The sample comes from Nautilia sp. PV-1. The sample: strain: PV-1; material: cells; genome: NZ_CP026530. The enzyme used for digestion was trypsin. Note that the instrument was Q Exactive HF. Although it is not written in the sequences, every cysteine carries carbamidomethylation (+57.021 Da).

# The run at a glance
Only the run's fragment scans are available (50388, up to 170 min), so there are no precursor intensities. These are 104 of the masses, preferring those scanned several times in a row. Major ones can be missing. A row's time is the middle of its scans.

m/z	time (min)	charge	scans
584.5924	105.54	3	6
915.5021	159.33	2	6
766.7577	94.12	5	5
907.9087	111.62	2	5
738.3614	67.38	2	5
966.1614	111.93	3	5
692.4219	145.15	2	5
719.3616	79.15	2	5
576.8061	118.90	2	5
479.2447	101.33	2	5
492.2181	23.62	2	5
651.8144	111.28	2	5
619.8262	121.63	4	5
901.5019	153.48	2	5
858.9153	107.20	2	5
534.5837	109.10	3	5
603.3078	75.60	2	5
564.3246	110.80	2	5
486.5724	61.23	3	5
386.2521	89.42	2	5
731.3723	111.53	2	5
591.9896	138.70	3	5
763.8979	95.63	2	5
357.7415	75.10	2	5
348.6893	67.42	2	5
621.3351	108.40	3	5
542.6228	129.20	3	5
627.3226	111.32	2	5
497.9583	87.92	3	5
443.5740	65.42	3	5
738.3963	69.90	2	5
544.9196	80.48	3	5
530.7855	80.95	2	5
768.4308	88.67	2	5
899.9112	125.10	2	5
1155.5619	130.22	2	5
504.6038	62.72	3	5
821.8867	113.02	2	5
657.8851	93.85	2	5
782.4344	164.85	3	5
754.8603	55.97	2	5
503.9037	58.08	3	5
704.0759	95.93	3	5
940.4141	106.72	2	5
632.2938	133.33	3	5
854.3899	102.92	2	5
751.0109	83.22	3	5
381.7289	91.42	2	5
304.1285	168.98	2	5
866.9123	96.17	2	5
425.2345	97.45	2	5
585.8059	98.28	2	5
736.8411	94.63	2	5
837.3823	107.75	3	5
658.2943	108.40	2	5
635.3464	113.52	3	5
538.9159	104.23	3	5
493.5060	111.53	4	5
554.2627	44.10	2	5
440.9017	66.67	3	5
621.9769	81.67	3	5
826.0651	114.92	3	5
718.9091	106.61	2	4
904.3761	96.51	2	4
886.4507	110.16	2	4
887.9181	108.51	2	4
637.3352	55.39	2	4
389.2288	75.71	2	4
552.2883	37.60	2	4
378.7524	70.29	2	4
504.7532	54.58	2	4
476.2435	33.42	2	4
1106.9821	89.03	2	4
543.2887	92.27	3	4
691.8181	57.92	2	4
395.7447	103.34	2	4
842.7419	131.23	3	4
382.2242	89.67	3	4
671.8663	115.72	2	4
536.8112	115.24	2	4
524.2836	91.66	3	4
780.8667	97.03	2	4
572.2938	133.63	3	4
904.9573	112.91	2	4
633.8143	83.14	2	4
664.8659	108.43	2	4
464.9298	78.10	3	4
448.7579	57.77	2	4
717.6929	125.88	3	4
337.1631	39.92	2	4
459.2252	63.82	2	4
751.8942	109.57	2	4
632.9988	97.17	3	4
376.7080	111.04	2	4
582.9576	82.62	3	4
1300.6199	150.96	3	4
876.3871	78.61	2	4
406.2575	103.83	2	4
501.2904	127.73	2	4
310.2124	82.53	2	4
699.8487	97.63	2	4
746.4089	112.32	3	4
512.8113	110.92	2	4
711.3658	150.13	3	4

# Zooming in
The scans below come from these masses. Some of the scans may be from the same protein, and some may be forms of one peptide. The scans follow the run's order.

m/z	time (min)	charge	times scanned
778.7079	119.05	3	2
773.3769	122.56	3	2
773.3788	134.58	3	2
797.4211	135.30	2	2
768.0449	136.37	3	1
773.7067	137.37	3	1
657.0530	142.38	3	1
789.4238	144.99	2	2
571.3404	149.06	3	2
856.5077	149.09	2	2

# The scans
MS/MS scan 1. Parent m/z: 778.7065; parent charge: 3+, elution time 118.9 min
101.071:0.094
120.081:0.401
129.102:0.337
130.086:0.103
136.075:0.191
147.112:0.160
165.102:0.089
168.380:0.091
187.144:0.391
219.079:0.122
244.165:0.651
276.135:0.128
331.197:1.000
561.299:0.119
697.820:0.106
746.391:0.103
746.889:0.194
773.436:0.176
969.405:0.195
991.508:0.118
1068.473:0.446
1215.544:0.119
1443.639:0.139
Peak labels: 147.112 = y1, 331.197 = y3, 773.436 = y7, 991.508 = y9, 969.405 = b8, 1068.473 = b9, 1215.544 = b10, 129.102 = y1-H2O, 130.086 = y1-NH3, 219.079 = internal AM[+15.9949], 276.135 = internal FQ, 101.071 = Q immonium, 120.081 = F immonium
First choice: M[+15.9949]NNLDHDLVFQAM[+15.9949]IETVPSK
How sure: 0.90
Protein: OorC subunit of 2-oxoglutarate:acceptor oxidoreductase (NAMH_1226, B9L5I1, Nautilia profundicola)

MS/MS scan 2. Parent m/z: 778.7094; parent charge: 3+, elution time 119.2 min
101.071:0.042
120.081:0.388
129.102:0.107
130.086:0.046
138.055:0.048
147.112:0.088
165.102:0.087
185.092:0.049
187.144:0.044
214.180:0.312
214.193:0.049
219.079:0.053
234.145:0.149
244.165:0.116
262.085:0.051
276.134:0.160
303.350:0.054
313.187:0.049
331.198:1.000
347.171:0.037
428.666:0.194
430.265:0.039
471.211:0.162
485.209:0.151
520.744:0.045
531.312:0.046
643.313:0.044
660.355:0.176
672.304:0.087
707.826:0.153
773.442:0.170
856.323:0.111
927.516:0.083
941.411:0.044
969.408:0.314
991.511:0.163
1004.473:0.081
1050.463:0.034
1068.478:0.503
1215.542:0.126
The same precursor as scan 1 and at about the same time. The peaks in common include that scan's b8, b9, b10, y1, y3, y7 and y9.
Peak labels: 147.112 = y1, 234.145 = y2, 331.198 = y3, 430.265 = y4, 531.312 = y5, 660.355 = y6, 773.442 = y7, 991.511 = y9, 262.085 = b2, 856.323 = b7, 428.666 = b7++, 969.408 = b8, 485.209 = b8++, 1068.478 = b9, 1215.542 = b10, 672.304 = b11++, 707.826 = b12++, 129.102 = y1-H2O, 130.086 = y1-NH3, 313.187 = y3-H2O, 927.516 = y9-CH4SO, 1004.473 = b9-CH4SO, 1050.463 = b9-H2O, 941.411 = a8, 185.092 = internal PS, 219.079 = internal AM[+15.9949], 276.134 = internal FQ, 347.171 = internal FQA, 101.071 = Q immonium, 120.081 = F immonium
First choice: M[+15.9949]NNLDHDLVFQAM[+15.9949]IETVPSK
How sure: 0.99
Protein: OorC subunit of 2-oxoglutarate:acceptor oxidoreductase (NAMH_1226, B9L5I1, Nautilia profundicola)

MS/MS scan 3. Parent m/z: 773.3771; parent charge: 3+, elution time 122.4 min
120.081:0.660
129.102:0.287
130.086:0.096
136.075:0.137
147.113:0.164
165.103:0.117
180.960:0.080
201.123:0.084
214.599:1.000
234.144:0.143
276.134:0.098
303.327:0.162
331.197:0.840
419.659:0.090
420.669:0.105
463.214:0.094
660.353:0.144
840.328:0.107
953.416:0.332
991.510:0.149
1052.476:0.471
Relative to scan 1, the neutral mass is about 15.99 Da lighter. Shared peaks include scan 1's y1, y3 and y9. Moved by the same mass: scan 1's b8 to 953.416, b9 to 1052.476.
Peak labels: 147.113 = y1, 234.144 = y2, 331.197 = y3, 660.353 = y6, 991.510 = y9, 840.328 = b7, 420.669 = b7++, 953.416 = b8, 1052.476 = b9, 129.102 = y1-H2O, 130.086 = y1-NH3, 201.123 = internal TV, 276.134 = internal FQ, 120.081 = F immonium
First choice: MNNLDHDLVFQAM[+15.9949]IETVPSK
How sure: 0.90
Protein: OorC subunit of 2-oxoglutarate:acceptor oxidoreductase (NAMH_1226, B9L5I1, Nautilia profundicola)

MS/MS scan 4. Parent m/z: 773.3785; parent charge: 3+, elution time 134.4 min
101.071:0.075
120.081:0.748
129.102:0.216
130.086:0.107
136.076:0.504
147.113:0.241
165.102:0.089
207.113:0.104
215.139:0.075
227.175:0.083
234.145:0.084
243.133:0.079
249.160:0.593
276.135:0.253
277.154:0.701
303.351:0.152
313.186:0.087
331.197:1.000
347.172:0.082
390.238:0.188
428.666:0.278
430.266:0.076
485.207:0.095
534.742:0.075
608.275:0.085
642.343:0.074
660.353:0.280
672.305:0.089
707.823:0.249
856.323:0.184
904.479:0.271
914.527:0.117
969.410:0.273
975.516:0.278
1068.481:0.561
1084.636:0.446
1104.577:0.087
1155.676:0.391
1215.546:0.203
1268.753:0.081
The same precursor as scan 3, but 12 min later. A modification may sit on another residue here, which would move the fragments between the two sites. Recurring here: that scan's y1, y2, y3 and y6.
Peak labels: 147.113 = y1, 234.145 = y2, 331.197 = y3, 430.266 = y4, 660.353 = y6, 904.479 = y8, 975.516 = y9, 856.323 = b7, 428.666 = b7++, 969.410 = b8, 485.207 = b8++, 1068.481 = b9, 534.742 = b9++, 1215.546 = b10, 608.275 = b10++, 672.305 = b11++, 707.823 = b12++, 129.102 = y1-H2O, 130.086 = y1-NH3, 313.186 = y3-H2O, 642.343 = y6-H2O, 215.139 = internal IE-CO, 243.133 = internal IE, 276.135 = internal FQ, 347.172 = internal FQA, 101.071 = Q immonium, 120.081 = F immonium
First choice: M[+15.9949]NNLDHDLVFQAMIETVPSK
How sure: 0.99
Protein: OorC subunit of 2-oxoglutarate:acceptor oxidoreductase (NAMH_1226, B9L5I1, Nautilia profundicola)

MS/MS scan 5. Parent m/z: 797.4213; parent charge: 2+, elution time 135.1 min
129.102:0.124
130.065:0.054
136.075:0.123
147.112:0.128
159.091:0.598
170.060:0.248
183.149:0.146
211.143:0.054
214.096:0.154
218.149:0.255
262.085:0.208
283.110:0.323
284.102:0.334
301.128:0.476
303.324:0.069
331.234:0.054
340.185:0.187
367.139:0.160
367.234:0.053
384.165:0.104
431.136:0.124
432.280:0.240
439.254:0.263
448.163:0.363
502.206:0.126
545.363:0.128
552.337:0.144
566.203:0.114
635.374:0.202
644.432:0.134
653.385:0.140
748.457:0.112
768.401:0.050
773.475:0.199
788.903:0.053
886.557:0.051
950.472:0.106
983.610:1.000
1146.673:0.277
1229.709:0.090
Peak labels: 147.112 = y1, 218.149 = y2, 331.234 = y3, 432.280 = y4, 545.363 = y5, 644.432 = y6, 773.475 = y7, 886.557 = y8, 983.610 = y9, 1146.673 = y10, 301.128 = b2, 448.163 = b3, 129.102 = y1-H2O, 1229.709 = y11-CH4SO, 284.102 = b2-NH3, 384.165 = b3-CH4SO, 431.136 = b3-NH3, 788.903 = precursor-NH3++, 183.149 = internal PI-CO, 211.143 = internal PI, 262.085 = internal NM[+15.9949], 340.185 = internal PIE, 439.254 = internal PIEV, 552.337 = internal PIEVI, 653.385 = internal PIEVIT, 136.075 = Y immonium, 159.091 = W immonium
First choice: WNM[+15.9949]YPIEVITIAK
How sure: 0.99
Protein: OorC subunit of 2-oxoglutarate:acceptor oxidoreductase (NAMH_1226, B9L5I1, Nautilia profundicola)

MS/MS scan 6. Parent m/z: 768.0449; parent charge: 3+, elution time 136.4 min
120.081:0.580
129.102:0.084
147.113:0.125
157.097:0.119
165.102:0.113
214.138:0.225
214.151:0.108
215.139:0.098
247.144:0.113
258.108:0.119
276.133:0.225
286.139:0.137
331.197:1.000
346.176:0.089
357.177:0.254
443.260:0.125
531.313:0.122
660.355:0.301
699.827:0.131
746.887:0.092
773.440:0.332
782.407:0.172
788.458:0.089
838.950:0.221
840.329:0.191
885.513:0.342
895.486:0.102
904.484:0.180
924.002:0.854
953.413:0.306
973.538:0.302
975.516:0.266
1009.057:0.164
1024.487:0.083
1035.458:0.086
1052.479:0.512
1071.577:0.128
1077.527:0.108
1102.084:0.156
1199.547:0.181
Relative to scan 3, this peptide measures about 16.00 Da lighter. Shared peaks include that scan's b7, b8, b9, y1, y3 and y6. Shifted by that mass: that scan's y9 to 975.516.
Peak labels: 147.113 = y1, 331.197 = y3, 531.313 = y5, 660.355 = y6, 773.440 = y7, 904.484 = y8, 975.516 = y9, 840.329 = b7, 953.413 = b8, 1052.479 = b9, 1199.547 = b10, 699.827 = b12++, 129.102 = y1-H2O, 157.097 = y3-H2O++, 1077.527 = y19-NH3++, 1035.458 = b9-NH3, 1024.487 = a9, 247.144 = internal VF, 276.133 = internal FQ, 120.081 = F immonium
First choice: MNNLDHDLVFQAMIETVPSK
How sure: 0.99
Protein: OorC subunit of 2-oxoglutarate:acceptor oxidoreductase (NAMH_1226, B9L5I1, Nautilia profundicola)

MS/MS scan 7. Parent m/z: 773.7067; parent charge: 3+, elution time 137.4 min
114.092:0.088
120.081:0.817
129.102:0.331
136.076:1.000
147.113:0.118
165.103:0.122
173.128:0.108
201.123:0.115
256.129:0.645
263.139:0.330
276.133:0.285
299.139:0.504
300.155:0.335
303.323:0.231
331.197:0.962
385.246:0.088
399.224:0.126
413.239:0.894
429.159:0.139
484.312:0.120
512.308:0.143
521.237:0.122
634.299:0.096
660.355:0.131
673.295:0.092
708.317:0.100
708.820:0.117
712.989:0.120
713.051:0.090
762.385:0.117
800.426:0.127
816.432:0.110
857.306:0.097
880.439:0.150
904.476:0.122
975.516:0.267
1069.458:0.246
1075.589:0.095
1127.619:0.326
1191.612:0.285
Against scan 4, the neutral mass is about 0.98 Da heavier. Recurring here: scan 4's y1, y3, y6, y8 and y9. Shifted by that mass, divided by the ion's charge: that scan's b7 to 857.306, b7++ to 429.159, b9 to 1069.458, b12++ to 708.317.
Peak labels: 147.113 = y1, 331.197 = y3, 660.355 = y6, 904.476 = y8, 975.516 = y9, 857.306 = b7, 429.159 = b7++, 1069.458 = b9, 708.317 = b12++, 129.102 = y1-H2O, 413.239 = y4-NH3, 120.081 = F immonium, 708.820 = b12++ isotope
First choice: M[+15.9949]N[+0.9840]NLDHDLVFQAMIETVPSK
How sure: 0.60
Other candidates: M[+15.9949]NN[+0.9840]LDHDLVFQAMIETVPSK 0.25
These differ only in where the modification sits.
Protein: OorC subunit of 2-oxoglutarate:acceptor oxidoreductase (NAMH_1226, B9L5I1, Nautilia profundicola)

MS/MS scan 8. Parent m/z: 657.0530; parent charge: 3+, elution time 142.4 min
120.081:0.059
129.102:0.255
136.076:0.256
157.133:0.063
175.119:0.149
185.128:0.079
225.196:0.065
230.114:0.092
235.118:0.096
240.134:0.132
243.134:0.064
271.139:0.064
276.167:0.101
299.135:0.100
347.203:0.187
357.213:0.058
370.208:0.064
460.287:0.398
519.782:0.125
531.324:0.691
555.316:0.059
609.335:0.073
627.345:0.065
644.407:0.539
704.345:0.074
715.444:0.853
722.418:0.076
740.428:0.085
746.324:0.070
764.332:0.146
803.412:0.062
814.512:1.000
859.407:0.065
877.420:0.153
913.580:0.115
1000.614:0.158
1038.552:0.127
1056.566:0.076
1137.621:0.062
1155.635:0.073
Peak labels: 175.119 = y1, 276.167 = y2, 347.203 = y3, 460.287 = y4, 531.324 = y5, 644.407 = y6, 715.444 = y7, 814.512 = y8, 913.580 = y9, 1000.614 = y10, 357.213 = b3, 627.345 = b6, 740.428 = b7, 1056.566 = b10, 1155.635 = b11, 240.134 = b2-H2O, 609.335 = b6-H2O, 722.418 = b7-H2O, 1038.552 = b10-H2O, 519.782 = b10-H2O++, 1137.621 = b11-H2O, 157.133 = internal AL-CO, 185.128 = internal AL, 230.114 = internal TQ, 271.139 = internal VGN, 370.208 = internal VGNV
First choice: EKVGNVITQSVVALAIATR
How sure: 0.99
Protein: OorC subunit of 2-oxoglutarate:acceptor oxidoreductase (NAMH_1226, B9L5I1, Nautilia profundicola)
Likely co-fragmented peptide: HPWDDILYQVDKAEEL, 3+, precursor 657.65. Ions: 235.118 = b2, 704.345 = y6, 764.332 = b6, 803.412 = y7, 877.420 = b7

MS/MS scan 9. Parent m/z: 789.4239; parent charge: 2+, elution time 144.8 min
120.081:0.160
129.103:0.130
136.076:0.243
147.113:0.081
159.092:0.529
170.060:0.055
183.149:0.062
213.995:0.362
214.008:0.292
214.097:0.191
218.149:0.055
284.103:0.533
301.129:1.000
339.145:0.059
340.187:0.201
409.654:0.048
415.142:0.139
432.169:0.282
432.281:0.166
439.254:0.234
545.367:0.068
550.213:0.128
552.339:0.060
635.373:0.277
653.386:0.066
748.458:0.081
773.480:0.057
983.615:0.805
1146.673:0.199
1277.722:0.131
Compared with scan 5, the neutral mass is about 15.99 Da lighter. Shared peaks include scan 5's b2, y1, y2, y4, y5, y7, y9 and y10. Shifted by that mass: that scan's b3 to 432.169.
Peak labels: 147.113 = y1, 218.149 = y2, 432.281 = y4, 545.367 = y5, 773.480 = y7, 983.615 = y9, 1146.673 = y10, 1277.722 = y11, 301.129 = b2, 432.169 = b3, 129.103 = y1-H2O, 284.103 = b2-NH3, 415.142 = b3-NH3, 340.187 = internal PIE, 439.254 = internal PIEV, 552.339 = internal PIEVI, 653.386 = internal PIEVIT, 136.076 = Y immonium, 159.092 = W immonium
First choice: WNMYPIEVITIAK
How sure: 0.99
Protein: OorC subunit of 2-oxoglutarate:acceptor oxidoreductase (NAMH_1226, B9L5I1, Nautilia profundicola)

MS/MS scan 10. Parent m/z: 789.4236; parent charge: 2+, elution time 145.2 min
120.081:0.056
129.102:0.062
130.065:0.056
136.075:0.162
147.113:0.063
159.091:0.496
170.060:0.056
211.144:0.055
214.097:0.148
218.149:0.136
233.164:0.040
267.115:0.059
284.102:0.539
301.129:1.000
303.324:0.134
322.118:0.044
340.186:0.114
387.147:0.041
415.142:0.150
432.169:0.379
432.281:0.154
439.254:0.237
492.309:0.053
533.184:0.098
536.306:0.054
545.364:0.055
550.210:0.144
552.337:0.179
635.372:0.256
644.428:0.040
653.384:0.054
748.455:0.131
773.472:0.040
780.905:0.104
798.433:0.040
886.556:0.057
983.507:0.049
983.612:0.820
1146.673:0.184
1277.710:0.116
The same precursor as scan 9 and at about the same time. Shared peaks include that scan's y1, y2, y4, y5, y7, y9, y10 and y11.
Peak labels: 147.113 = y1, 218.149 = y2, 432.281 = y4, 545.364 = y5, 644.428 = y6, 773.472 = y7, 886.556 = y8, 983.612 = y9, 492.309 = y9++, 1146.673 = y10, 1277.710 = y11, 301.129 = b2, 432.169 = b3, 129.102 = y1-H2O, 284.102 = b2-NH3, 415.142 = b3-NH3, 780.905 = precursor-NH3++, 211.144 = internal PI, 340.186 = internal PIE, 439.254 = internal PIEV, 552.337 = internal PIEVI, 653.384 = internal PIEVIT, 136.075 = Y immonium, 159.091 = W immonium
First choice: WNMYPIEVITIAK
How sure: 0.99
Protein: OorC subunit of 2-oxoglutarate:acceptor oxidoreductase (NAMH_1226, B9L5I1, Nautilia profundicola)

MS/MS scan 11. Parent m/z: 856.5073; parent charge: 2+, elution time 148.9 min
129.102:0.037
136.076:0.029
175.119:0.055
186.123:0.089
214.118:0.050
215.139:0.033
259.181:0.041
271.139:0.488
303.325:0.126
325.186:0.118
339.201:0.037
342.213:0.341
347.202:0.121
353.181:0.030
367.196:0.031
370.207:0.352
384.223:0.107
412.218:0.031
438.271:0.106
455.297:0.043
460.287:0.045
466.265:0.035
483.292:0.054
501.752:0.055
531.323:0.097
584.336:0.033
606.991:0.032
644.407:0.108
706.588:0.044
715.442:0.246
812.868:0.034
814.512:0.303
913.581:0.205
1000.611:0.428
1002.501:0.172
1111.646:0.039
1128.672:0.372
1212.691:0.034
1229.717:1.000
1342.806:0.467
Compared with scan 8, this peptide measures about 257.14 Da lighter. The peaks in common include that scan's y3, y4, y5, y6, y7, y8, y9 and y10. Moved by the same mass: scan 8's b6 to 370.207 (b4 here), b7 to 483.292 (b5 here).
Peak labels: 175.119 = y1, 347.202 = y3, 460.287 = y4, 531.323 = y5, 644.407 = y6, 715.442 = y7, 814.512 = y8, 913.581 = y9, 1000.611 = y10, 1128.672 = y11, 1229.717 = y12, 1342.806 = y13, 271.139 = b3, 370.207 = b4, 483.292 = b5, 584.336 = b6, 1111.646 = y11-NH3, 1212.691 = y12-NH3, 353.181 = b4-NH3, 466.265 = b5-NH3, 129.102 = a2, 342.213 = a4, 455.297 = a5, 186.123 = internal NV-CO, 214.118 = internal NV, 215.139 = internal IT, 384.223 = internal GNVI
First choice: VGNVITQSVVALAIATR
How sure: 0.99
Protein: OorC subunit of 2-oxoglutarate:acceptor oxidoreductase (NAMH_1226, B9L5I1, Nautilia profundicola)

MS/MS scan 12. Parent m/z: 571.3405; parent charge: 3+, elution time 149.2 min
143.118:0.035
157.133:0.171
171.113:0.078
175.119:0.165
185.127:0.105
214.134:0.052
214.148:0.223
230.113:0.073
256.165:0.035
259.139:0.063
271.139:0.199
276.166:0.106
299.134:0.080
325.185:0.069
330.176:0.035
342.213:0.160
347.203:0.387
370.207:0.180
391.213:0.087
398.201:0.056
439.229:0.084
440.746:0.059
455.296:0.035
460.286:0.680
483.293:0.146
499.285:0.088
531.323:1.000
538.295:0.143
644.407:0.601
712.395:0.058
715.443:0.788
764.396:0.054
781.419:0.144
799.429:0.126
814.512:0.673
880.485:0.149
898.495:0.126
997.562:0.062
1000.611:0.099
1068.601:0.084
Same neutral mass as scan 11, at another charge and at about the same time. Shared peaks include that scan's y1, y3, y4, y5, y6, y7, y8 and y10.
Peak labels: 175.119 = y1, 276.166 = y2, 347.203 = y3, 460.286 = y4, 531.323 = y5, 644.407 = y6, 715.443 = y7, 814.512 = y8, 1000.611 = y10, 271.139 = b3, 370.207 = b4, 483.293 = b5, 712.395 = b7, 799.429 = b8, 898.495 = b9, 997.562 = b10, 1068.601 = b11, 259.139 = y2-NH3, 330.176 = y3-NH3, 781.419 = b8-H2O, 880.485 = b9-H2O, 342.213 = a4, 455.296 = a5, 143.118 = internal VA-CO, 157.133 = internal AL-CO, 171.113 = internal VA, 185.127 = internal AL, 230.113 = internal TQ, 256.165 = internal ALA
First choice: VGNVITQSVVALAIATR
How sure: 0.99
Protein: OorC subunit of 2-oxoglutarate:acceptor oxidoreductase (NAMH_1226, B9L5I1, Nautilia profundicola)

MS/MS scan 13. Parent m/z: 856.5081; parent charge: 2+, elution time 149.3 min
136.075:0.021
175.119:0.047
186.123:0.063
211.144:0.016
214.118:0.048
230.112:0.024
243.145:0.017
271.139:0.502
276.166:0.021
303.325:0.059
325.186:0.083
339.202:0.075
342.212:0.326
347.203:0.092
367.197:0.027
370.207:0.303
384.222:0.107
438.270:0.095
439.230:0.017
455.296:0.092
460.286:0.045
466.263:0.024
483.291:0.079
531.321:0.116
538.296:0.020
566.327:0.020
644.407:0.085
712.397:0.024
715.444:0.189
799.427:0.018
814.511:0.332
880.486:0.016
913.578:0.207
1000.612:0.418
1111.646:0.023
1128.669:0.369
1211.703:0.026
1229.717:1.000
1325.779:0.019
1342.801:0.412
Same precursor as scan 11 and at about the same time. Shared peaks include scan 11's y6, y7, y8, y9, y10, y11, y12 and y13.
Peak labels: 175.119 = y1, 276.166 = y2, 347.203 = y3, 460.286 = y4, 531.321 = y5, 644.407 = y6, 715.444 = y7, 814.511 = y8, 913.578 = y9, 1000.612 = y10, 1128.669 = y11, 1229.717 = y12, 1342.801 = y13, 271.139 = b3, 370.207 = b4, 483.291 = b5, 712.397 = b7, 799.427 = b8, 1111.646 = y11-NH3, 1211.703 = y12-H2O, 1325.779 = y13-NH3, 466.263 = b5-NH3, 566.327 = b6-H2O, 880.486 = b9-H2O, 243.145 = a3, 342.212 = a4, 455.296 = a5, 186.123 = internal NV-CO, 214.118 = internal NV, 230.112 = internal TQ, 384.222 = internal GNVI
First choice: VGNVITQSVVALAIATR
How sure: 0.99
Protein: OorC subunit of 2-oxoglutarate:acceptor oxidoreductase (NAMH_1226, B9L5I1, Nautilia profundicola)

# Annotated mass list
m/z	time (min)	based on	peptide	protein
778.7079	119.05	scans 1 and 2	M[+15.9949]NNLDHDLVFQAM[+15.9949]IETVPSK	OorC subunit of 2-oxoglutarate:acceptor oxidoreductase (B9L5I1)
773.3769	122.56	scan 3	MNNLDHDLVFQAM[+15.9949]IETVPSK	OorC subunit of 2-oxoglutarate:acceptor oxidoreductase (B9L5I1)
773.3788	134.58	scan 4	M[+15.9949]NNLDHDLVFQAMIETVPSK	OorC subunit of 2-oxoglutarate:acceptor oxidoreductase (B9L5I1)
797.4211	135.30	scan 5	WNM[+15.9949]YPIEVITIAK	OorC subunit of 2-oxoglutarate:acceptor oxidoreductase (B9L5I1)
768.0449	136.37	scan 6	MNNLDHDLVFQAMIETVPSK	OorC subunit of 2-oxoglutarate:acceptor oxidoreductase (B9L5I1)
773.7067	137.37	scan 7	M[+15.9949]N[+0.9840]NLDHDLVFQAMIETVPSK (site uncertain)	OorC subunit of 2-oxoglutarate:acceptor oxidoreductase (B9L5I1)
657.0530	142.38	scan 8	EKVGNVITQSVVALAIATR	OorC subunit of 2-oxoglutarate:acceptor oxidoreductase (B9L5I1)
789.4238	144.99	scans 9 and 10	WNMYPIEVITIAK	OorC subunit of 2-oxoglutarate:acceptor oxidoreductase (B9L5I1)
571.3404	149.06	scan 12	VGNVITQSVVALAIATR	OorC subunit of 2-oxoglutarate:acceptor oxidoreductase (B9L5I1)
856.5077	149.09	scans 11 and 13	VGNVITQSVVALAIATR	OorC subunit of 2-oxoglutarate:acceptor oxidoreductase (B9L5I1)

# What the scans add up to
- Scans 1, 2, 3, 4, 5, 6, 7, 8, 9, 10, 11, 12 and 13: 4 peptides of OorC subunit of 2-oxoglutarate:acceptor oxidoreductase (NAMH_1226, B9L5I1, Nautilia profundicola). These scans cover residues 110-161 of its 185 residues.